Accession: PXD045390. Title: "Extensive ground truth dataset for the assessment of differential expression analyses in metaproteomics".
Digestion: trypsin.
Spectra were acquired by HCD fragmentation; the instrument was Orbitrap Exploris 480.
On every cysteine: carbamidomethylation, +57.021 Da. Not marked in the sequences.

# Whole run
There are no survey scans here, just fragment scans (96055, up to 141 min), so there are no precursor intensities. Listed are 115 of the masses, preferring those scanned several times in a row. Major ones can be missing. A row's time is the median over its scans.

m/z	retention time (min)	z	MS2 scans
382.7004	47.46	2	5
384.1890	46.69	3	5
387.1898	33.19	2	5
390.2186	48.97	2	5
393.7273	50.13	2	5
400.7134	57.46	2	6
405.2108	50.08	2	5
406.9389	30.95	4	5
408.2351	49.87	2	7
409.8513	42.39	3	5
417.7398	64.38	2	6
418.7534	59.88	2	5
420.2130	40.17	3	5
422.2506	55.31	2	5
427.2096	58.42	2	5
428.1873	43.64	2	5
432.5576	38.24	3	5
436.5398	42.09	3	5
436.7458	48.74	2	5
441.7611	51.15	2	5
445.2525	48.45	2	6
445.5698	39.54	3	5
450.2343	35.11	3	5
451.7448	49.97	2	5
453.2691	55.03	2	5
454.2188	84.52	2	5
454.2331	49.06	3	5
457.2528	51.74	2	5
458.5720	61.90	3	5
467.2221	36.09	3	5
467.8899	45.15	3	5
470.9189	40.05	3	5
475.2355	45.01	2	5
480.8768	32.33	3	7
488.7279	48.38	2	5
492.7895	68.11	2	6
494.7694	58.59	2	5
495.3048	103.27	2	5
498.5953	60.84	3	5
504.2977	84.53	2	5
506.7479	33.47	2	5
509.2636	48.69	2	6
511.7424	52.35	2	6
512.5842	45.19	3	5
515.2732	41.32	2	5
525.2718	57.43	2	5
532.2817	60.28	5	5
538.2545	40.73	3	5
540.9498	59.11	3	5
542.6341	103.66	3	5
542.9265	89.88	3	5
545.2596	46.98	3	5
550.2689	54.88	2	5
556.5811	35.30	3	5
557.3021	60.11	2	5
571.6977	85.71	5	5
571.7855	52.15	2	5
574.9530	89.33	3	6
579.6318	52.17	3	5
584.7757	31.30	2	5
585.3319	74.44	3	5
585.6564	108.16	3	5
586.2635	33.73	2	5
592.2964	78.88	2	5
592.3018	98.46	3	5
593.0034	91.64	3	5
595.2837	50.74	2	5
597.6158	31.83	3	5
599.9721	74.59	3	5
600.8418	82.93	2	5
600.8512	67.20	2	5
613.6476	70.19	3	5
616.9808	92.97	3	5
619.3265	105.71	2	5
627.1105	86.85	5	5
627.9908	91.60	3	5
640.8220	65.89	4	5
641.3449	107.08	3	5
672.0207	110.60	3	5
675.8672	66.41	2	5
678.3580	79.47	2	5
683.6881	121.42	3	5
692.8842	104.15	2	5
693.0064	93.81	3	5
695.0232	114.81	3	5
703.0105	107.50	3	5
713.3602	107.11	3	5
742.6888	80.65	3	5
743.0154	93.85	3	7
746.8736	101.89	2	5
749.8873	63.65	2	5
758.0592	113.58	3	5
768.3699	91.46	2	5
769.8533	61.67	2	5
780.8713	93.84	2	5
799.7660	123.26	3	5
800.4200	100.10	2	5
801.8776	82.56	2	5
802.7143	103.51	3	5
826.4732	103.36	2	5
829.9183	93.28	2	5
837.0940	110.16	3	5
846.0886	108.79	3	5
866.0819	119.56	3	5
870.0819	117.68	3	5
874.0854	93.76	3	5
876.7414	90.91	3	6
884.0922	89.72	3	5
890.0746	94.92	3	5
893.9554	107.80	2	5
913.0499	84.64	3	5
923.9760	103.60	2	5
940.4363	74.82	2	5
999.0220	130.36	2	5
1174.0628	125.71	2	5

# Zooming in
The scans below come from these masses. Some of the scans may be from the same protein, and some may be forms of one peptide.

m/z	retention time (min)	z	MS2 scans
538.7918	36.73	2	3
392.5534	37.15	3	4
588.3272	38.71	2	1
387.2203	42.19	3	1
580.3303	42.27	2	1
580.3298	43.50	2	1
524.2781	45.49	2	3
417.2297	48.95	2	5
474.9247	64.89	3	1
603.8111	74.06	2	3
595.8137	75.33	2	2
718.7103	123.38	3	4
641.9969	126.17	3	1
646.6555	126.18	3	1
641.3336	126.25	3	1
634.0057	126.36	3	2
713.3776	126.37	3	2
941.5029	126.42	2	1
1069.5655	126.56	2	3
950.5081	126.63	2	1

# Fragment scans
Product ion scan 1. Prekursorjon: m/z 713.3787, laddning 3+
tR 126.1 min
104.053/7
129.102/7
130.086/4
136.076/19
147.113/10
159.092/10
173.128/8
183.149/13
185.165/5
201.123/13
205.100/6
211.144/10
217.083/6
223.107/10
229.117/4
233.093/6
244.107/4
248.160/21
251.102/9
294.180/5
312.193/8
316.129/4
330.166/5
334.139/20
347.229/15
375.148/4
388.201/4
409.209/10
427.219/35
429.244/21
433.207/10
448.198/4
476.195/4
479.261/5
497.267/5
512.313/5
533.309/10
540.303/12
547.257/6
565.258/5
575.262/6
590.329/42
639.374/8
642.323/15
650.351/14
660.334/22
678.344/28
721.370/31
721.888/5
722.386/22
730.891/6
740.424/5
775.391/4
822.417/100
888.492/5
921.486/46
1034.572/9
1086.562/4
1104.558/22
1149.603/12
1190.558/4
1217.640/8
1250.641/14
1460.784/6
Best candidate: YSTVGGIPLTDLVTMGWVTK
Confidence in the match: 99%
Also possible: n/a
Annotation: 147.113 (y1+), 248.160 (y2+), 347.229 (y3+), 533.309 (y4+), 590.329 (y5+), 721.370 (y6+), 822.417 (y7+), 921.486 (y8+), 1034.572 (y9+), 1149.603 (y10+), 1250.641 (y11+), 1460.784 (y13+), 730.891 (y13++), 251.102 (b2+), 565.258 (b6+), 678.344 (b7+), 775.391 (b8+), 1104.558 (b11+), 1217.640 (b12+), 129.102 (y1-H2O+), 130.086 (y1-NH3+), 721.888 (y13-H2O++), 722.386 (y13-NH3++), 233.093 (b2-H2O+), 334.139 (b3-H2O+), 433.207 (b4-H2O+), 547.257 (b6-H2O+), 660.334 (b7-H2O+), 223.107 (a2+), 650.351 (a7+), 173.128 (internal-TV-CO), 183.149 (internal-IP-CO), 201.123 (internal-TV), 211.144 (internal-IP), 217.083 (internal-TD), 229.117 (internal-DL), 244.107 (internal-GW), 294.180 (internal-PLT-H2O), 312.193 (internal-PLT), 330.166 (internal-LTD), 375.148 (internal-MGW), 427.219 (internal-PLTD), 476.195 (internal-TMGW), 540.303 (internal-PLTDL), 639.374 (internal-PLTDLV), 104.053 (immonium M), 136.076 (immonium Y), 159.092 (immonium W)

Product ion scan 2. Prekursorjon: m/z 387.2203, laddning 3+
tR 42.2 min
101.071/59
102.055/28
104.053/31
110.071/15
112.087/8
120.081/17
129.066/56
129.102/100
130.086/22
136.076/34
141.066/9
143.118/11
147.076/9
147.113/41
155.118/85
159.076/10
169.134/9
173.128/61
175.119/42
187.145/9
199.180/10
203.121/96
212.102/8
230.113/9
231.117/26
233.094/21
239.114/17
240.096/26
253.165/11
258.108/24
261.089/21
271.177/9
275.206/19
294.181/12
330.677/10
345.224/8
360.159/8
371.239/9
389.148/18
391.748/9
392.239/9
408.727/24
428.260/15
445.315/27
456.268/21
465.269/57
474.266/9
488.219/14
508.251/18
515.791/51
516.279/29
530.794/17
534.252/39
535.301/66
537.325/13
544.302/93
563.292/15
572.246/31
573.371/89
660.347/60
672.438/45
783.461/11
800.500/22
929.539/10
Best candidate: VMEQVGAGIKK
Confidence in the match: 99%
Also possible: n/a
Annotation: 147.113 (y1+), 275.206 (y2+), 445.315 (y4+), 573.371 (y6+), 672.438 (y7+), 800.500 (y8+), 929.539 (y9+), 465.269 (y9++), 530.794 (y10++), 231.117 (b2+), 360.159 (b3+), 488.219 (b4+), 129.102 (y1-H2O+), 130.086 (y1-NH3+), 783.461 (y8-NH3+), 392.239 (y8-NH3++), 456.268 (y9-H2O++), 203.121 (a2+), 389.148 (internal-MEQ), 101.071 (immonium Q), 102.055 (immonium E), 104.053 (immonium M)

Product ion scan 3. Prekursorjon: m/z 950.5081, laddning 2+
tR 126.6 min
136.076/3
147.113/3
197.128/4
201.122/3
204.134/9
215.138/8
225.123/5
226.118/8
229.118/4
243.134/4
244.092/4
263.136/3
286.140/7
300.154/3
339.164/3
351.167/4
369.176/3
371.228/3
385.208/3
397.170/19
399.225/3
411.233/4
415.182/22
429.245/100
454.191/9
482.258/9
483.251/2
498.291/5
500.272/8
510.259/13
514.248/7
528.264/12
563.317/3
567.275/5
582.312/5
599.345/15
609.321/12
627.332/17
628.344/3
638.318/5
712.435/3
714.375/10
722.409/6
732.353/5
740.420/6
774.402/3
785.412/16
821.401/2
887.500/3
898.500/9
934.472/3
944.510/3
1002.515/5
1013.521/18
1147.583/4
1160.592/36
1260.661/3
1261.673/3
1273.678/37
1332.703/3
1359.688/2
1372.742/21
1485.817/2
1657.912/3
Best candidate: ELGDIVLFDIADGIPQGK
Confidence in the match: 99%
Also possible: n/a
Annotation: 147.113 (y1+), 204.134 (y2+), 429.245 (y4+), 599.345 (y6+), 714.375 (y7+), 785.412 (y8+), 898.500 (y9+), 1013.521 (y10+), 1160.592 (y11+), 1273.678 (y12+), 1372.742 (y13+), 1485.817 (y14+), 243.134 (b2+), 300.154 (b3+), 415.182 (b4+), 528.264 (b5+), 627.332 (b6+), 740.420 (b7+), 1002.515 (b9+), 411.233 (y4-H2O+), 628.344 (y12-H2O++), 225.123 (b2-H2O+), 397.170 (b4-H2O+), 510.259 (b5-H2O+), 609.321 (b6-H2O+), 722.409 (b7-H2O+), 215.138 (a2+), 500.272 (a5+), 201.122 (internal-DI-CO), 226.118 (internal-PQ), 229.118 (internal-DI), 244.092 (internal-ADG), 286.140 (internal-LGD), 385.208 (internal-GDIV), 399.225 (internal-LGDI)

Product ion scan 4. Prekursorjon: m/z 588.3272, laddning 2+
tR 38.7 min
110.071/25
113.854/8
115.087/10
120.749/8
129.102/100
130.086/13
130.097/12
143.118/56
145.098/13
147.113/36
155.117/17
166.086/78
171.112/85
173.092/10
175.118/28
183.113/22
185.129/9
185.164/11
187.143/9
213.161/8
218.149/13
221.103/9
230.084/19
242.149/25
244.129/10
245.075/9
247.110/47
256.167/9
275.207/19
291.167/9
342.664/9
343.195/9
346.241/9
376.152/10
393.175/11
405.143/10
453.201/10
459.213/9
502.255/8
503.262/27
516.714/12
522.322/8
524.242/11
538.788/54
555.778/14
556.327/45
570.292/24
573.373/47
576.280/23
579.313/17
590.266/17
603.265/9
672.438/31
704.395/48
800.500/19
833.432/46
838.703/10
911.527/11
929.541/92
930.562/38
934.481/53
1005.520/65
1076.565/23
Compared with scan 2, the neutral mass is about 16.00 Da heavier. Recurring here: that scan's y1+, y2+, y6+, y7+, y8+ and y9+. Shifted by that mass, divided by the ion's charge: that scan's b3+ to 376.152, y10++ to 538.788.
Best candidate: VM[Oxidation]EQVGAGIKK
Confidence in the match: 99%
Also possible: n/a
Annotation: 147.113 (y1+), 275.207 (y2+), 573.373 (y6+), 672.438 (y7+), 800.500 (y8+), 929.541 (y9+), 1076.565 (y10+), 538.788 (y10++), 247.110 (b2+), 376.152 (b3+), 129.102 (y1-H2O+), 130.086 (y1-NH3+), 911.527 (y9-H2O+), 183.113 (b2-CH4SO+), 556.327 (parent-CH4SO++), 579.313 (parent-H2O++), 242.149 (internal-AGI), 405.143 (internal-M[Oxidation]EQ)

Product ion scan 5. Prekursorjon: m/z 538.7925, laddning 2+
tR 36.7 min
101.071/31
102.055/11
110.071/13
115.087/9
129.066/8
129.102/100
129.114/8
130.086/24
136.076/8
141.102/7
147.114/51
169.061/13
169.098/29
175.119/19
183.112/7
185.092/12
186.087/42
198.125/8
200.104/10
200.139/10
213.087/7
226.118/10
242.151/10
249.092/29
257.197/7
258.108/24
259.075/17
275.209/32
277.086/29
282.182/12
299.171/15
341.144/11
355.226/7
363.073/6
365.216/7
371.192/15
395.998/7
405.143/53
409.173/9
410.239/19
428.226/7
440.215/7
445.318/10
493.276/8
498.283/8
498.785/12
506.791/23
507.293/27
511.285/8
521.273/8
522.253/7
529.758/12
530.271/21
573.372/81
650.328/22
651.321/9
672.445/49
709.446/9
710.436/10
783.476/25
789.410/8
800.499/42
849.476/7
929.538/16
Against scan 4, the neutral mass is about 99.07 Da lighter. Shared peaks include scan 4's y1+, y2+, y6+, y7+, y8+ and y9+. Moved by the same mass: that scan's b3+ to 277.086 (b2+ here).
Best candidate: M[Oxidation]EQVGAGIKK
Confidence in the match: 99%
Also possible: n/a
Annotation: 147.114 (y1+), 275.209 (y2+), 445.318 (y4+), 573.372 (y6+), 672.445 (y7+), 800.499 (y8+), 929.538 (y9+), 277.086 (b2+), 405.143 (b3+), 129.102 (y1-H2O+), 130.086 (y1-NH3+), 257.197 (y2-H2O+), 783.476 (y8-NH3+), 213.087 (b2-CH4SO+), 259.075 (b2-H2O+), 341.144 (b3-CH4SO+), 440.215 (b4-CH4SO+), 249.092 (a2+), 506.791 (parent-CH4SO++), 530.271 (parent-NH3++), 129.066 (internal-GA), 186.087 (internal-GAG), 242.151 (internal-AGI), 258.108 (internal-EQ), 299.171 (internal-GAGI), 101.071 (immonium Q), 102.055 (immonium E), 507.293 (parent-CH4SO++ M+1)

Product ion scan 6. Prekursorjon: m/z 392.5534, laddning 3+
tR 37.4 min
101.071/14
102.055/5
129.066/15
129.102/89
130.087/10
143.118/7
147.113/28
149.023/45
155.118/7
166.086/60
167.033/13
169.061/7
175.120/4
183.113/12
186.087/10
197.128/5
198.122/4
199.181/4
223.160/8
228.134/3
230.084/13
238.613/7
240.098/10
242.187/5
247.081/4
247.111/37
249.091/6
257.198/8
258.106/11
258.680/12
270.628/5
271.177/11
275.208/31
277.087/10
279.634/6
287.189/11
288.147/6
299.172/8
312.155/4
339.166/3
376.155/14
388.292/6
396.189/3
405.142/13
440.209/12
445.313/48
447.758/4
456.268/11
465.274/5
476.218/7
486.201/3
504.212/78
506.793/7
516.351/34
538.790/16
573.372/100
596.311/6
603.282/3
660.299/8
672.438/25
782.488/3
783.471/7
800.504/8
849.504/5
The same neutral mass as scan 4, in a different charge state. The peaks in common include scan 4's b2+, b3+, y1+, y2+, y6+, y7+, y8+ and y10++.
Best candidate: VM[Oxidation]EQVGAGIKK
Confidence in the match: 99%
Also possible: n/a
Annotation: 147.113 (y1+), 275.208 (y2+), 388.292 (y3+), 445.313 (y4+), 223.160 (y4++), 516.351 (y5+), 258.680 (y5++), 573.372 (y6+), 287.189 (y6++), 672.438 (y7+), 800.504 (y8+), 465.274 (y9++), 538.790 (y10++), 247.111 (b2+), 376.155 (b3+), 504.212 (b4+), 603.282 (b5+), 660.299 (b6+), 129.102 (y1-H2O+), 130.087 (y1-NH3+), 257.198 (y2-H2O+), 783.471 (y8-NH3+), 456.268 (y9-H2O++), 506.793 (y10-CH4SO++), 183.113 (b2-CH4SO+), 312.155 (b3-CH4SO+), 486.201 (b4-H2O+), 476.218 (a4+), 129.066 (internal-GA), 186.087 (internal-GAG), 228.134 (internal-QV), 240.098 (internal-EQ-H2O), 242.187 (internal-IK), 249.091 (internal-M[Oxidation]E-CO), 258.106 (internal-EQ), 277.087 (internal-M[Oxidation]E), 299.172 (internal-GAGI), 405.142 (internal-M[Oxidation]EQ), 101.071 (immonium Q), 102.055 (immonium E)

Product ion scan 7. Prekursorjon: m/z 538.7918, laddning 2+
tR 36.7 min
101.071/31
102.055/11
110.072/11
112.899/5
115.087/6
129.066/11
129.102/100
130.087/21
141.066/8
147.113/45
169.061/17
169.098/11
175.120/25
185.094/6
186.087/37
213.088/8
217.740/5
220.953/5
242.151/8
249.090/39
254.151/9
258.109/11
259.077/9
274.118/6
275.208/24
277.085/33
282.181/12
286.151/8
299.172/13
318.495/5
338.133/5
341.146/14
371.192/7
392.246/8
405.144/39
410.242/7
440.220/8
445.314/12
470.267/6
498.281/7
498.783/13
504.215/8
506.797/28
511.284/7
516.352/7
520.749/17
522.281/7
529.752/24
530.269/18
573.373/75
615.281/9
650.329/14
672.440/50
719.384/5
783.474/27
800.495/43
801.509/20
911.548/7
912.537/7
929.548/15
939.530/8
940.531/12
Same precursor as scan 5 and at about the same time. The peaks in common include that scan's b3+, y1+, y2+, y4+, y6+, y7+, y8+ and y9+.
Best candidate: M[Oxidation]EQVGAGIKK
Confidence in the match: 99%
Also possible: n/a
Annotation: 147.113 (y1+), 275.208 (y2+), 445.314 (y4+), 516.352 (y5+), 573.373 (y6+), 672.440 (y7+), 800.495 (y8+), 929.548 (y9+), 277.085 (b2+), 405.144 (b3+), 504.215 (b4+), 129.102 (y1-H2O+), 130.087 (y1-NH3+), 783.474 (y8-NH3+), 213.088 (b2-CH4SO+), 259.077 (b2-H2O+), 341.146 (b3-CH4SO+), 249.090 (a2+), 506.797 (parent-CH4SO++), 129.066 (internal-GA), 186.087 (internal-GAG), 242.151 (internal-AGI), 258.109 (internal-EQ), 299.172 (internal-GAGI), 101.071 (immonium Q), 102.055 (immonium E)

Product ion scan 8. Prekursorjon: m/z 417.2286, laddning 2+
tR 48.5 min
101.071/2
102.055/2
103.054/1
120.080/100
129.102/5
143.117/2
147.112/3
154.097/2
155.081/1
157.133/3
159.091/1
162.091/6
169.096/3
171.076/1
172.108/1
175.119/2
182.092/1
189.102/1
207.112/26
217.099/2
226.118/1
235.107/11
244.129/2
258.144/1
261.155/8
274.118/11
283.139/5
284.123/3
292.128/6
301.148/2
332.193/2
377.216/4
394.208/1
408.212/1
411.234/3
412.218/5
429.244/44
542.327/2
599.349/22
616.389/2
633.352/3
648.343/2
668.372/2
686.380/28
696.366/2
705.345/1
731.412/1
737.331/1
Best candidate: FSGLPANK
Confidence in the match: 99%
Also possible: n/a
Annotation: 147.112 (y1+), 261.155 (y2+), 332.193 (y3+), 429.244 (y4+), 542.327 (y5+), 599.349 (y6+), 686.380 (y7+), 235.107 (b2+), 292.128 (b3+), 129.102 (y1-H2O+), 244.129 (y2-NH3+), 411.234 (y4-H2O+), 412.218 (y4-NH3+), 668.372 (y7-H2O+), 217.099 (b2-H2O+), 274.118 (b3-H2O+), 207.112 (a2+), 169.096 (internal-PA), 258.144 (internal-SGL), 283.139 (internal-PAN), 120.080 (immonium F)

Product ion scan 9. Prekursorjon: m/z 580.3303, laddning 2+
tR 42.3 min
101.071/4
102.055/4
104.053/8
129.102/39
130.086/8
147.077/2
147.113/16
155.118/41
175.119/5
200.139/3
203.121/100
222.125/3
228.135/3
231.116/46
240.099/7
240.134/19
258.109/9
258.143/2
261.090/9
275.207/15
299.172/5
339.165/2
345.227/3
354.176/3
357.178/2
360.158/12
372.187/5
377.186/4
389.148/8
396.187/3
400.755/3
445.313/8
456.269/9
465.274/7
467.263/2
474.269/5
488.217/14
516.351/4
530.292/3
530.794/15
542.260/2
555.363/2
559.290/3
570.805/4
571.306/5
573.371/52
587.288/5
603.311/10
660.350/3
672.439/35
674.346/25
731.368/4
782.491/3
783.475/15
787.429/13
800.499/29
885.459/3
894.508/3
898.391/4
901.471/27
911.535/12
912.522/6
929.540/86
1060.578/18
The same neutral mass as scan 2, at another charge and at about the same time. The peaks in common include that scan's y2+, y4+, y6+, y7+, y8+, y9+, y9++ and y10++.
Best candidate: VMEQVGAGIKK
Confidence in the match: 99%
Also possible: n/a
Annotation: 147.113 (y1+), 275.207 (y2+), 445.313 (y4+), 516.351 (y5+), 573.371 (y6+), 672.439 (y7+), 800.499 (y8+), 400.755 (y8++), 929.540 (y9+), 465.274 (y9++), 1060.578 (y10+), 530.794 (y10++), 231.116 (b2+), 360.158 (b3+), 488.217 (b4+), 587.288 (b5+), 129.102 (y1-H2O+), 130.086 (y1-NH3+), 783.475 (y8-NH3+), 911.535 (y9-H2O+), 912.522 (y9-NH3+), 456.269 (y9-H2O++), 203.121 (a2+), 559.290 (a5+), 200.139 (internal-QV-CO), 228.135 (internal-QV), 240.099 (internal-EQ-H2O), 258.109 (internal-EQ), 261.090 (internal-ME), 299.172 (internal-GAGI), 339.165 (internal-EQV-H2O), 357.178 (internal-EQV), 389.148 (internal-MEQ), 101.071 (immonium Q), 102.055 (immonium E), 104.053 (immonium M)
Another precursor seems to contribute: EKNLAEEVAR, charge 2, m/z 579.81; its peaks: 175.119 (y1+), 258.143 (b2+), 345.227 (y3+), 372.187 (b3+), 474.269 (y4+), 603.311 (y5+), 674.346 (y6+), 787.429 (y7+), 901.471 (y8+)

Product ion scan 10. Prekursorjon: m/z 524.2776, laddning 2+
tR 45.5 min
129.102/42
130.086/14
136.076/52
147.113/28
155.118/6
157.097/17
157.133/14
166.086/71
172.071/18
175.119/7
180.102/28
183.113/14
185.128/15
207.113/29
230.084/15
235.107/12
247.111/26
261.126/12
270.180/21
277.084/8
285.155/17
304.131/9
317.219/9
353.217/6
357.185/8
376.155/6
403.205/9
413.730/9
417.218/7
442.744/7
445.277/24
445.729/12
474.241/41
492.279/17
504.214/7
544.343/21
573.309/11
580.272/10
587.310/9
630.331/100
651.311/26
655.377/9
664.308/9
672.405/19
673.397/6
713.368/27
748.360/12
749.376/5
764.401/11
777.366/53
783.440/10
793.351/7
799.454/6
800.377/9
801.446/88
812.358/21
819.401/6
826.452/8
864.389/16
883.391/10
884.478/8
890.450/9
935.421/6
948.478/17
Compared with scan 6, this peptide measures about 128.10 Da lighter. Recurring here: that scan's b2+, b3+, b4+ and y1+. Moved by the same mass: scan 6's y4+ to 317.219 (y3+ here), y6+ to 445.277 (y5+ here), y7+ to 544.343 (y6+ here), y8+ to 672.405 (y7+ here).
Best candidate: VM[Oxidation]EQVGAGIK
Confidence in the match: 99%
Also possible: n/a
Annotation: 147.113 (y1+), 317.219 (y3+), 445.277 (y5+), 544.343 (y6+), 672.405 (y7+), 801.446 (y8+), 948.478 (y9+), 247.111 (b2+), 376.155 (b3+), 504.214 (b4+), 129.102 (y1-H2O+), 130.086 (y1-NH3+), 655.377 (y7-NH3+), 783.440 (y8-H2O+), 884.478 (y9-CH4SO+), 183.113 (b2-CH4SO+), 492.279 (parent-CH4SO++), 285.155 (internal-QVG)
Another precursor seems to contribute: GVIM[Oxidation]GVANNR, charge 2, m/z 523.77; its peaks: 157.097 (b2+), 175.119 (y1+), 270.180 (b3+), 403.205 (y3+), 417.218 (b4+), 474.241 (b5+), 573.309 (b6+), 630.331 (y6+), 777.366 (y7+), 890.450 (y8+)

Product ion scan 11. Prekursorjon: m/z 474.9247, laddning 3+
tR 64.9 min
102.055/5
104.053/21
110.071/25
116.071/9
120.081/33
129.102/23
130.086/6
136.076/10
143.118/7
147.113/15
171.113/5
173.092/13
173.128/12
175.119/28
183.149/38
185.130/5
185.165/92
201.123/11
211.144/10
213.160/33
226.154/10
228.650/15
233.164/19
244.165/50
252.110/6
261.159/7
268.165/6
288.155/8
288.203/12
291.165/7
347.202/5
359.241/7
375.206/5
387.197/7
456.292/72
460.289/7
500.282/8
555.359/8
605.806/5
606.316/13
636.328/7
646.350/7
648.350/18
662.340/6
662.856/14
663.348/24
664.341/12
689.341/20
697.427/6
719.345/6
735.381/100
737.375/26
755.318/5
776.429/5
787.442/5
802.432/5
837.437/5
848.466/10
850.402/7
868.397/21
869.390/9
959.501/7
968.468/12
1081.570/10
Best candidate: VLGGHGDTMVPLAR
Confidence in the match: 99%
Also possible: n/a
Annotation: 175.119 (y1+), 359.241 (y3+), 456.292 (y4+), 228.650 (y4++), 555.359 (y5+), 787.442 (y7+), 959.501 (y9+), 605.806 (y12++), 662.340 (y13++), 213.160 (b2+), 868.397 (b9+), 719.345 (b8-H2O+), 185.165 (a2+), 252.110 (internal-GGH), 104.053 (immonium M), 110.071 (immonium H)

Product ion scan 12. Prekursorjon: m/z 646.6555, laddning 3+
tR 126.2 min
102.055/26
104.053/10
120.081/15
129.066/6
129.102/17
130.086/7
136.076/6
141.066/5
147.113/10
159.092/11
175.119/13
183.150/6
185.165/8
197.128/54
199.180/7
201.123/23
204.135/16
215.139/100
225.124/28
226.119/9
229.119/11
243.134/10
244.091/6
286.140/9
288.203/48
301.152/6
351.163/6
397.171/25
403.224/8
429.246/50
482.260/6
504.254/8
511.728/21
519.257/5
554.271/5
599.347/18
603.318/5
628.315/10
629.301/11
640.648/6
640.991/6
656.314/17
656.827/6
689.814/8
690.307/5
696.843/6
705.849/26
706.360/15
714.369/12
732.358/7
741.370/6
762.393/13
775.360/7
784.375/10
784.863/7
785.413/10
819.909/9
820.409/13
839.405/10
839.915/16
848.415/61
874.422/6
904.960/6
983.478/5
Relative to scan 3, the neutral mass is about 37.94 Da heavier. Shared peaks include that scan's b2+, y1+, y2+, y4+, y6+, y7+ and y8+.
Best candidate: ELGDIVLFDIADGIPQGK with a calcium ion in place of two protons (+37.947 Da) (unlocalised)
Confidence in the match: 90%
Also possible: n/a
Annotation: 147.113 (y1+), 204.135 (y2+), 429.246 (y4+), 599.347 (y6+), 714.369 (y7+), 785.413 (y8+), 656.314 (y12++), 705.849 (y13++), 762.393 (y14++), 819.909 (y15++), 848.415 (y16++), 904.960 (y17++), 243.134 (b2+), 129.102 (y1-H2O+), 130.086 (y1-NH3+), 696.843 (y13-H2O++), 839.405 (y16-H2O++), 839.915 (y16-NH3++), 225.124 (b2-H2O+), 397.171 (b4-H2O+), 102.055 (a1+), 215.139 (a2+), 640.648 (parent-H2O+++), 640.991 (parent-NH3+++), 201.123 (internal-DI-CO), 226.119 (internal-PQ), 229.119 (internal-DI), 244.091 (internal-ADG), 286.140 (internal-LGD), 120.081 (immonium F), 820.409 (y15++ M+1)

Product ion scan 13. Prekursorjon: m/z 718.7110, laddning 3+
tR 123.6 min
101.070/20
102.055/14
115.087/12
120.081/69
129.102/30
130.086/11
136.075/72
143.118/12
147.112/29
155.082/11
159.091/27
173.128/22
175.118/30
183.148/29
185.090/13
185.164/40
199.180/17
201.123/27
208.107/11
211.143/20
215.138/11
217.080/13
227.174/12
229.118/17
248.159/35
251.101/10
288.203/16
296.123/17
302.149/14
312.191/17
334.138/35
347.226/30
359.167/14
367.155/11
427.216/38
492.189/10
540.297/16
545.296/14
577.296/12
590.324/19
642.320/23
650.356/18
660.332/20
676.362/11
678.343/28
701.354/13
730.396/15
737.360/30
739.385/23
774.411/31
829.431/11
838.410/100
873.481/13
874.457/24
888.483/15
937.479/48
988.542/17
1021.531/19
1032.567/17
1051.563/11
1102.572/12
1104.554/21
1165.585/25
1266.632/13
Compared with scan 1, this peptide measures about 16.00 Da heavier. The peaks in common include that scan's b2+, b7+, b11+, y1+, y2+, y3+ and y5+. Moved by the same mass: that scan's y6+ to 737.360, y7+ to 838.410, y8+ to 937.479, y10+ to 1165.585, y11+ to 1266.632.
Best candidate: YSTVGGIPLTDLVTM[Oxidation]GWVTK
Confidence in the match: 99%
Also possible: n/a
Annotation: 147.112 (y1+), 248.159 (y2+), 347.226 (y3+), 590.324 (y5+), 737.360 (y6+), 838.410 (y7+), 937.479 (y8+), 1165.585 (y10+), 1266.632 (y11+), 251.101 (b2+), 678.343 (b7+), 888.483 (b9+), 1104.554 (b11+), 129.102 (y1-H2O+), 130.086 (y1-NH3+), 774.411 (y7-CH4SO+), 873.481 (y8-CH4SO+), 334.138 (b3-H2O+), 660.332 (b7-H2O+), 173.128 (internal-TV-CO), 183.148 (internal-IP-CO), 201.123 (internal-TV), 211.143 (internal-IP), 215.138 (internal-LT), 217.080 (internal-TD), 229.118 (internal-DL), 312.191 (internal-PLT), 427.216 (internal-PLTD), 492.189 (internal-TM[Oxidation]GW), 540.297 (internal-PLTDL), 136.075 (immonium Y), 159.091 (immonium W)

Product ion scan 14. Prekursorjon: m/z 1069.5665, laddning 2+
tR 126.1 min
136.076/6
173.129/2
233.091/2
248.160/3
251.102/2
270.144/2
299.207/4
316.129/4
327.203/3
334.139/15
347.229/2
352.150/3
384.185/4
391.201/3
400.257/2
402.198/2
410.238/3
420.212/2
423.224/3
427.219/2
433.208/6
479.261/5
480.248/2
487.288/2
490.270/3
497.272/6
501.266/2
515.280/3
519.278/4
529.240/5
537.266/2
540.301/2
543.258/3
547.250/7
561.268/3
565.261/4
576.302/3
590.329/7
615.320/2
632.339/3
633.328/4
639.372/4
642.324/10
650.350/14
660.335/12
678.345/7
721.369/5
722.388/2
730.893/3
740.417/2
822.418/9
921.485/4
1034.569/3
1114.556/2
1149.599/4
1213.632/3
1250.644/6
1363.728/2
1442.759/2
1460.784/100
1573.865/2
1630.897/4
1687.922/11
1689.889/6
The same neutral mass as scan 1, in a different charge state and at about the same time. Recurring here: scan 1's y6+, y7+, y8+, y9+, y10+, y11+, y13+ and y13++.
Best candidate: YSTVGGIPLTDLVTMGWVTK
Confidence in the match: 99%
Also possible: n/a
Annotation: 248.160 (y2+), 347.229 (y3+), 590.329 (y5+), 721.369 (y6+), 822.418 (y7+), 921.485 (y8+), 1034.569 (y9+), 1149.599 (y10+), 1250.644 (y11+), 1363.728 (y12+), 1460.784 (y13+), 730.893 (y13++), 1573.865 (y14+), 1630.897 (y15+), 1687.922 (y16+), 251.102 (b2+), 352.150 (b3+), 565.261 (b6+), 678.345 (b7+), 1442.759 (y13-H2O+), 722.388 (y13-NH3++), 233.091 (b2-H2O+), 334.139 (b3-H2O+), 433.208 (b4-H2O+), 547.250 (b6-H2O+), 660.335 (b7-H2O+), 537.266 (a6+), 650.350 (a7+), 327.203 (internal-VGGI), 427.219 (internal-PLTD), 540.301 (internal-PLTDL), 639.372 (internal-PLTDLV), 136.076 (immonium Y)

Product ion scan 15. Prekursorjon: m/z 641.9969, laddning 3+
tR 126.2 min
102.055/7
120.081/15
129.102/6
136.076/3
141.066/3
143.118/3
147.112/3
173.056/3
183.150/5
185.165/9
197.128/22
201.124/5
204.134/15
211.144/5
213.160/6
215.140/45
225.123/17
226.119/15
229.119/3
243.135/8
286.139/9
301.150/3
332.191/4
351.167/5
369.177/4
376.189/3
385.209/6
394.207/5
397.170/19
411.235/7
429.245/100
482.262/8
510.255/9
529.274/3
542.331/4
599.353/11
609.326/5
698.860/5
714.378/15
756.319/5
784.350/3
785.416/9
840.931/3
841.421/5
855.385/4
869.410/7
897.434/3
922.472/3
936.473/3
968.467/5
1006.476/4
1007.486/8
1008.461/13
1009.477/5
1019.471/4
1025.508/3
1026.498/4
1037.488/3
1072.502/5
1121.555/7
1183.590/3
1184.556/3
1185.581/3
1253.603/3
Relative to scan 3, this peptide measures about 23.97 Da heavier. Recurring here: scan 3's b2+, y1+, y2+, y4+, y6+, y7+ and y8+. Moved by the same mass: that scan's y10+ to 1037.488, y11+ to 1184.556.
Best candidate: ELGDIVLFDIADGIPQGK, carrying an aluminium ion in place of three protons (+23.958 Da) at an undetermined site
Confidence in the match: 90%
Also possible: n/a
Annotation: 147.112 (y1+), 204.134 (y2+), 332.191 (y3+), 429.245 (y4+), 542.331 (y5+), 599.353 (y6+), 714.378 (y7+), 785.416 (y8+), 1037.488 (y10+), 1184.556 (y11+), 698.860 (y13++), 841.421 (y16++), 243.135 (b2+), 129.102 (y1-H2O+), 411.235 (y4-H2O+), 1019.471 (y10-H2O+), 225.123 (b2-H2O+), 397.170 (b4-H2O+), 510.255 (b5-H2O+), 609.326 (b6-H2O+), 1008.461 (b9-H2O+), 1121.555 (b10-H2O+), 102.055 (a1+), 215.140 (a2+), 173.056 (internal-GD), 183.150 (internal-IP-CO), 185.165 (internal-IV-CO), 201.124 (internal-DI-CO), 211.144 (internal-IP), 213.160 (internal-IV), 226.119 (internal-PQ), 229.119 (internal-DI), 286.139 (internal-LGD), 385.209 (internal-GDIV), 120.081 (immonium F)

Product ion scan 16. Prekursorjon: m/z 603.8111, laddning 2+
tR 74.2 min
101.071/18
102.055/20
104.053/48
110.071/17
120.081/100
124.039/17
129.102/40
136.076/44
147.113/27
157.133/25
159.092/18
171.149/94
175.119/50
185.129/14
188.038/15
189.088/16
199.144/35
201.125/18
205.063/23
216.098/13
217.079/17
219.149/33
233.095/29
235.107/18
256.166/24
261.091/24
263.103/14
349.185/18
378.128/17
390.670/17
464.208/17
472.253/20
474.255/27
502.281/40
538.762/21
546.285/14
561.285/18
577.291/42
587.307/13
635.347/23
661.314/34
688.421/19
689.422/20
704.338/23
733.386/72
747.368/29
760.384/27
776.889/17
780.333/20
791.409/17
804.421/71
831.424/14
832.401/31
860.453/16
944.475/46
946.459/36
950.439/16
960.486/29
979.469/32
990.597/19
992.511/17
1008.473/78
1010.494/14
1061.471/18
Best candidate: VVGM[Oxidation]AGVLDSSR
Confidence in the match: 99%
Also possible: n/a
Annotation: 175.119 (y1+), 349.185 (y3+), 464.208 (y4+), 577.291 (y5+), 733.386 (y7+), 804.421 (y8+), 1008.473 (y10+), 199.144 (b2+), 256.166 (b3+), 944.475 (y10-CH4SO+), 171.149 (a2+), 104.053 (immonium M)
Another precursor seems to contribute: FDDAVDELER, charge 2, m/z 604.77; its peaks: 263.103 (b2+), 378.128 (b3+), 546.285 (y4+), 661.314 (y5+), 760.384 (y6+), 831.424 (y7+), 1061.471 (y9+)

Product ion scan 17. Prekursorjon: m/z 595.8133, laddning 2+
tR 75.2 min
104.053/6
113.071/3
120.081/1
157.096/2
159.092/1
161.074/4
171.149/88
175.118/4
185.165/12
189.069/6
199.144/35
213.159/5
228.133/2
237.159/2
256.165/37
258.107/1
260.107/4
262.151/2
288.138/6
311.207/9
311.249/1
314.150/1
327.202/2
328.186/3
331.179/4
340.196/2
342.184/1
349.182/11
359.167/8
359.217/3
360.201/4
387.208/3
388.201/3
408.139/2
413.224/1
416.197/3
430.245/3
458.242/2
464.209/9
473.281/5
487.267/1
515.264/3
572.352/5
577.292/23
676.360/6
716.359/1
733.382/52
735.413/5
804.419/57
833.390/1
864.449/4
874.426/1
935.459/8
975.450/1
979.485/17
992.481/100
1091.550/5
Relative to scan 16, the neutral mass is about 16.00 Da lighter. The peaks in common include that scan's b2+, b3+, y1+, y3+, y4+, y5+, y7+ and y8+. Shifted by that mass: that scan's y10+ to 992.481.
Best candidate: VVGMAGVLDSSR
Confidence in the match: 99%
Also possible: n/a
Annotation: 175.118 (y1+), 262.151 (y2+), 349.182 (y3+), 464.209 (y4+), 577.292 (y5+), 676.360 (y6+), 733.382 (y7+), 804.419 (y8+), 935.459 (y9+), 992.481 (y10+), 1091.550 (y11+), 199.144 (b2+), 256.165 (b3+), 387.208 (b4+), 458.242 (b5+), 515.264 (b6+), 716.359 (y7-NH3+), 975.450 (y10-NH3+), 171.149 (a2+), 430.245 (a5+), 487.267 (a6+), 157.096 (internal-VG), 161.074 (internal-GM-CO), 189.069 (internal-GM), 228.133 (internal-AGV), 260.107 (internal-GMA), 288.138 (internal-VGM), 104.053 (immonium M)
Another precursor seems to contribute: VLDEYVIGQR, charge 2, m/z 596.33; its peaks: 213.159 (b2+), 328.186 (b3+), 360.201 (y3+), 473.281 (y4+), 572.352 (y5+), 735.413 (y6+), 979.485 (y8+)

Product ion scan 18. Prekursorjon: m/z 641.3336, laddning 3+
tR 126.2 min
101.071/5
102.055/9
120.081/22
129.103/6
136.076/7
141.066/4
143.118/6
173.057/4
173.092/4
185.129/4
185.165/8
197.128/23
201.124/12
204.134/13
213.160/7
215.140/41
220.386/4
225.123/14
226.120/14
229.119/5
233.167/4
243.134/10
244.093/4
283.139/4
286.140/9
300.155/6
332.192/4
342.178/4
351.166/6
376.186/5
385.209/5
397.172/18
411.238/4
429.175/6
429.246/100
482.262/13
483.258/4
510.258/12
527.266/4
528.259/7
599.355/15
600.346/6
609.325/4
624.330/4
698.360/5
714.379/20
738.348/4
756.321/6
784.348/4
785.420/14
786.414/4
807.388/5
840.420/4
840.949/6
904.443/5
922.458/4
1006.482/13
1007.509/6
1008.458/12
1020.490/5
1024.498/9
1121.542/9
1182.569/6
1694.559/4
Compared with scan 3, the neutral mass is about 21.98 Da heavier. Shared peaks include that scan's b2+, b3+, b5+, y2+, y4+, y6+, y7+ and y8+. Shifted by that mass: scan 3's b9+ to 1024.498, y11+ to 1182.569.
Best candidate: ELGDIVLFDIADGIPQGK, carrying a sodium ion in place of a proton (+21.982 Da) at an undetermined site
Confidence in the match: 90%
Also possible: n/a
Annotation: 204.134 (y2+), 332.192 (y3+), 429.246 (y4+), 599.355 (y6+), 714.379 (y7+), 785.420 (y8+), 1182.569 (y11+), 243.134 (b2+), 300.155 (b3+), 528.259 (b5+), 1024.498 (b9+), 129.103 (y1-H2O+), 411.238 (y4-H2O+), 225.123 (b2-H2O+), 397.172 (b4-H2O+), 510.258 (b5-H2O+), 609.325 (b6-H2O+), 1006.482 (b9-H2O+), 102.055 (a1+), 215.140 (a2+), 173.057 (internal-GD), 185.129 (internal-IA), 185.165 (internal-IV-CO), 201.124 (internal-DI-CO), 213.160 (internal-IV), 226.120 (internal-PQ), 229.119 (internal-DI), 244.093 (internal-ADG), 283.139 (internal-PQG), 286.140 (internal-LGD), 385.209 (internal-GDIV), 101.071 (immonium Q), 120.081 (immonium F)

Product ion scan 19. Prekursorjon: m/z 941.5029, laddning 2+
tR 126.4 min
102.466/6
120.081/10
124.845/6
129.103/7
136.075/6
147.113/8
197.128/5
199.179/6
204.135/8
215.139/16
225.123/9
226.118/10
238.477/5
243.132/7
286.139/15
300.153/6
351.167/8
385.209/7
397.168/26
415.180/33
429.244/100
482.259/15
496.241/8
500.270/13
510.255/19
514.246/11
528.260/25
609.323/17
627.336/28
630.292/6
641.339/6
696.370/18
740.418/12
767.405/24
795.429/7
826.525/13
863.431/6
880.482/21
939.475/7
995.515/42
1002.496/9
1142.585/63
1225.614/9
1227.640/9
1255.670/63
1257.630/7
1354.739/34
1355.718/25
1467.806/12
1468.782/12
Relative to scan 3, this peptide measures about 18.01 Da lighter. Shared peaks include scan 3's b4+, b5+, b6+, b7+, b9+, y1+, y2+ and y4+. Shifted by that mass: that scan's y7+ to 696.370, y8+ to 767.405, y9+ to 880.482, y10+ to 995.515, y11+ to 1142.585.
Best candidate: ELGDIVLFDIAD[Dehydrated]GIPQGK
Confidence in the match: 85%
Also possible: n/a
Annotation: 147.113 (y1+), 204.135 (y2+), 429.244 (y4+), 696.370 (y7+), 767.405 (y8+), 880.482 (y9+), 995.515 (y10+), 1142.585 (y11+), 1255.670 (y12+), 1354.739 (y13+), 1467.806 (y14+), 243.132 (b2+), 300.153 (b3+), 415.180 (b4+), 528.260 (b5+), 627.336 (b6+), 740.418 (b7+), 1002.496 (b9+), 129.103 (y1-H2O+), 225.123 (b2-H2O+), 397.168 (b4-H2O+), 510.255 (b5-H2O+), 609.323 (b6-H2O+), 215.139 (a2+), 500.270 (a5+), 226.118 (internal-PQ), 286.139 (internal-LGD), 385.209 (internal-GDIV), 120.081 (immonium F)

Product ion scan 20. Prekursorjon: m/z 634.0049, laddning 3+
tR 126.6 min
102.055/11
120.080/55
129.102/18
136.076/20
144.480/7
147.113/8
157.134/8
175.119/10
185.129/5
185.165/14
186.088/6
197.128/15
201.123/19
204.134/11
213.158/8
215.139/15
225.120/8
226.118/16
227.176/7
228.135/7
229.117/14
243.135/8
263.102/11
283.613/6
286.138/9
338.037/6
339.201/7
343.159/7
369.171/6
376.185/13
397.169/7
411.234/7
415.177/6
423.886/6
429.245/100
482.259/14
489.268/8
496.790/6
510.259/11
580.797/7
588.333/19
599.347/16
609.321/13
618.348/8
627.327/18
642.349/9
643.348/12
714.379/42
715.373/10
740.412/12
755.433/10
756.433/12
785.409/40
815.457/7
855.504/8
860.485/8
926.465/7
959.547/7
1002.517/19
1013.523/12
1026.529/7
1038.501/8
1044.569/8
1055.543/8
The same neutral mass as scan 3, in a different charge state and at about the same time. Shared peaks include scan 3's b9+, y1+, y2+, y4+, y6+, y7+, y8+ and y10+.
Best candidate: ELGDIVLFDIADGIPQGK
Confidence in the match: 99%
Also possible: n/a
Annotation: 147.113 (y1+), 204.134 (y2+), 429.245 (y4+), 599.347 (y6+), 714.379 (y7+), 785.409 (y8+), 1013.523 (y10+), 580.797 (y11++), 243.135 (b2+), 415.177 (b4+), 627.327 (b6+), 740.412 (b7+), 1002.517 (b9+), 129.102 (y1-H2O+), 411.234 (y4-H2O+), 225.120 (b2-H2O+), 397.169 (b4-H2O+), 510.259 (b5-H2O+), 609.321 (b6-H2O+), 102.055 (a1+), 215.139 (a2+), 157.134 (internal-IA-CO), 185.129 (internal-IA), 185.165 (internal-IV-CO), 186.088 (internal-QG), 201.123 (internal-DI-CO), 213.158 (internal-IV), 226.118 (internal-PQ), 229.117 (internal-DI), 263.102 (internal-FD), 286.138 (internal-LGD), 339.201 (internal-IPQ), 376.185 (internal-LFD), 489.268 (internal-LFDI), 120.080 (immonium F)

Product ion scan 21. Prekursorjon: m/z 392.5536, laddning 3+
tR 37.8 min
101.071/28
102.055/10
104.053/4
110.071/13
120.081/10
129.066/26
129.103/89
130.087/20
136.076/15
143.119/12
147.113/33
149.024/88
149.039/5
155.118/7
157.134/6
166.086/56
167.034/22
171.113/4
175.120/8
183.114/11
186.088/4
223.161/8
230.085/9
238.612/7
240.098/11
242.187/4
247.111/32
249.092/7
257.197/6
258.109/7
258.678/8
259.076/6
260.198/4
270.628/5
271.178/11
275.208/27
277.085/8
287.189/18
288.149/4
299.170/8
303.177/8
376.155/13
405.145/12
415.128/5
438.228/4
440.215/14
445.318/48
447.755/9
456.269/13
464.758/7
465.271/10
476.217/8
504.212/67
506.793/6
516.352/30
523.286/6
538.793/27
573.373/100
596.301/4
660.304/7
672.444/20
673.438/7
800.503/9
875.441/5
The same precursor as scan 6 and at about the same time. Shared peaks include scan 6's y5+, y5++, y6+, y6++, y7+, y8+, y9++ and y10++.
Best candidate: VM[Oxidation]EQVGAGIKK
Confidence in the match: 99%
Also possible: n/a
Annotation: 147.113 (y1+), 275.208 (y2+), 445.318 (y4+), 223.161 (y4++), 516.352 (y5+), 258.678 (y5++), 573.373 (y6+), 287.189 (y6++), 672.444 (y7+), 800.503 (y8+), 465.271 (y9++), 538.793 (y10++), 247.111 (b2+), 376.155 (b3+), 504.212 (b4+), 660.304 (b6+), 129.103 (y1-H2O+), 130.087 (y1-NH3+), 257.197 (y2-H2O+), 456.269 (y9-H2O++), 506.793 (y10-CH4SO++), 183.114 (b2-CH4SO+), 440.215 (b4-CH4SO+), 596.301 (b6-CH4SO+), 476.217 (a4+), 129.066 (internal-GA), 143.119 (internal-GI-CO), 171.113 (internal-GI), 186.088 (internal-GAG), 240.098 (internal-EQ-H2O), 242.187 (internal-IK), 249.092 (internal-M[Oxidation]E-CO), 258.109 (internal-EQ), 259.076 (internal-M[Oxidation]E-H2O), 277.085 (internal-M[Oxidation]E), 299.170 (internal-GAGI), 405.145 (internal-M[Oxidation]EQ), 101.071 (immonium Q), 102.055 (immonium E), 104.053 (immonium M)

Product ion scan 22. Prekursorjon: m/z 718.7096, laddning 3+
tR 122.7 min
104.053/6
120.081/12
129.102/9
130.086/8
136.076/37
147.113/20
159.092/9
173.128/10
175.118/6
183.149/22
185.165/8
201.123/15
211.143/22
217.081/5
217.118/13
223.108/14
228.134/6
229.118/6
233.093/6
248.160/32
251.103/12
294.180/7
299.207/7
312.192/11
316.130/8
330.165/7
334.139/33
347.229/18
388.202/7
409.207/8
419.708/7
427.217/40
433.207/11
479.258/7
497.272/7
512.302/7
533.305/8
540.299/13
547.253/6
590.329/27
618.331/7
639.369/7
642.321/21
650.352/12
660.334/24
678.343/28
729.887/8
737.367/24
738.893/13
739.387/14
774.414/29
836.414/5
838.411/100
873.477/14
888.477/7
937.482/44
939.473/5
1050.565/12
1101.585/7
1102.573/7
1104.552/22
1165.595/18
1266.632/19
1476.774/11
Same precursor as scan 13. The peaks in common include that scan's y2+, y3+, y5+, y6+, y7+, y8+, y10+ and y11+.
Best candidate: YSTVGGIPLTDLVTM[Oxidation]GWVTK
Confidence in the match: 99%
Also possible: n/a
Annotation: 147.113 (y1+), 248.160 (y2+), 347.229 (y3+), 533.305 (y4+), 590.329 (y5+), 737.367 (y6+), 838.411 (y7+), 419.708 (y7++), 937.482 (y8+), 1050.565 (y9+), 1165.595 (y10+), 1266.632 (y11+), 1476.774 (y13+), 738.893 (y13++), 251.103 (b2+), 678.343 (b7+), 888.477 (b9+), 1104.552 (b11+), 129.102 (y1-H2O+), 130.086 (y1-NH3+), 774.414 (y7-CH4SO+), 873.477 (y8-CH4SO+), 1101.585 (y10-CH4SO+), 729.887 (y13-H2O++), 233.093 (b2-H2O+), 334.139 (b3-H2O+), 433.207 (b4-H2O+), 547.253 (b6-H2O+), 660.334 (b7-H2O+), 223.108 (a2+), 650.352 (a7+), 173.128 (internal-TV-CO), 183.149 (internal-IP-CO), 201.123 (internal-TV), 211.143 (internal-IP), 217.081 (internal-TD), 228.134 (internal-GGI), 229.118 (internal-DL), 294.180 (internal-PLT-H2O), 312.192 (internal-PLT), 330.165 (internal-LTD), 427.217 (internal-PLTD), 540.299 (internal-PLTDL), 639.369 (internal-PLTDLV), 104.053 (immonium M), 136.076 (immonium Y), 159.092 (immonium W)

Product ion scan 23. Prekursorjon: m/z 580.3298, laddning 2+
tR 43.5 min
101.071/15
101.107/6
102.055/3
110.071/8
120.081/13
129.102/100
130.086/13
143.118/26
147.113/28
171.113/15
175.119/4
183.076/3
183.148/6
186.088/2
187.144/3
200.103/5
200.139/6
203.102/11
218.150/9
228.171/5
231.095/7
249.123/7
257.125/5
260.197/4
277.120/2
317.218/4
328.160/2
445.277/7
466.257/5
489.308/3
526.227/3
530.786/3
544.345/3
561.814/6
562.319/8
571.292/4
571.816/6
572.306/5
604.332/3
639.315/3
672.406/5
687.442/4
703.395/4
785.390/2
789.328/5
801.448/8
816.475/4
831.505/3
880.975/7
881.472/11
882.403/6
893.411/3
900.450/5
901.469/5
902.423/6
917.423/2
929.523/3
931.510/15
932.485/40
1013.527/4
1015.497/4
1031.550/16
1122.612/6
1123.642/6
Against scan 10, this peptide measures about 112.10 Da heavier. The peaks in common include that scan's y1+, y3+, y5+, y6+, y7+ and y8+.
Best candidate: KVMEQVGAGIK
Confidence in the match: 99%
Also possible: n/a
Annotation: 147.113 (y1+), 260.197 (y2+), 317.218 (y3+), 445.277 (y5+), 544.345 (y6+), 672.406 (y7+), 801.448 (y8+), 932.485 (y9+), 1031.550 (y10+), 228.171 (b2+), 129.102 (y1-H2O+), 130.086 (y1-NH3+), 101.107 (a1+), 571.816 (parent-NH3++), 186.088 (internal-GAG), 101.071 (immonium Q), 102.055 (immonium E)

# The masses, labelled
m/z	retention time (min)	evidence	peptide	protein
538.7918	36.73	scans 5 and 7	M[Oxidation]EQVGAGIKK	mdh
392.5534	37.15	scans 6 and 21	VM[Oxidation]EQVGAGIKK	mdh
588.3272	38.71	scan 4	VM[Oxidation]EQVGAGIKK	mdh
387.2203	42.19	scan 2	VMEQVGAGIKK	mdh
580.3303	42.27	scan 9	VMEQVGAGIKK	mdh
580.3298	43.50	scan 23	KVMEQVGAGIK	mdh
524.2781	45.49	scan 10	VM[Oxidation]EQVGAGIK	mdh
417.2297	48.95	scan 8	FSGLPANK	mdh
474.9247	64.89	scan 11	VLGGHGDTMVPLAR	mdh
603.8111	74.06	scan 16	VVGM[Oxidation]AGVLDSSR	mdh
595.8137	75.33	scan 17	VVGMAGVLDSSR	mdh
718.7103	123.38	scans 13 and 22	YSTVGGIPLTDLVTM[Oxidation]GWVTK	mdh
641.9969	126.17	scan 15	ELGDIVLFDIADGIPQGK with an aluminium ion in place of three protons (+23.958 Da); the site is not settled	mdh
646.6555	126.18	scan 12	ELGDIVLFDIADGIPQGK with a calcium ion in place of two protons (+37.947 Da); the site is not settled	mdh
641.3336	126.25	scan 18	ELGDIVLFDIADGIPQGK with a sodium ion in place of a proton (+21.982 Da); the site is not settled	mdh
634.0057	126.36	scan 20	ELGDIVLFDIADGIPQGK	mdh
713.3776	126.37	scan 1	YSTVGGIPLTDLVTMGWVTK	mdh
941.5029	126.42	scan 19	ELGDIVLFDIAD[Dehydrated]GIPQGK	mdh
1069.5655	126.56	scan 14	YSTVGGIPLTDLVTMGWVTK	mdh
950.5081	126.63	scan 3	ELGDIVLFDIADGIPQGK	mdh

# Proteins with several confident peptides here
- Scans 1, 2, 3, 4, 5, 6, 7, 8, 9, 10, 11, 12, 13, 14, 15, 16, 17, 18, 19, 20, 21, 22 and 23: 9 peptides of Malate dehydrogenase (mdh, O33525, Rhizobium johnstonii). These scans cover residues 26-43, 98-109, 133-152 and 172-205 of its 320 residues.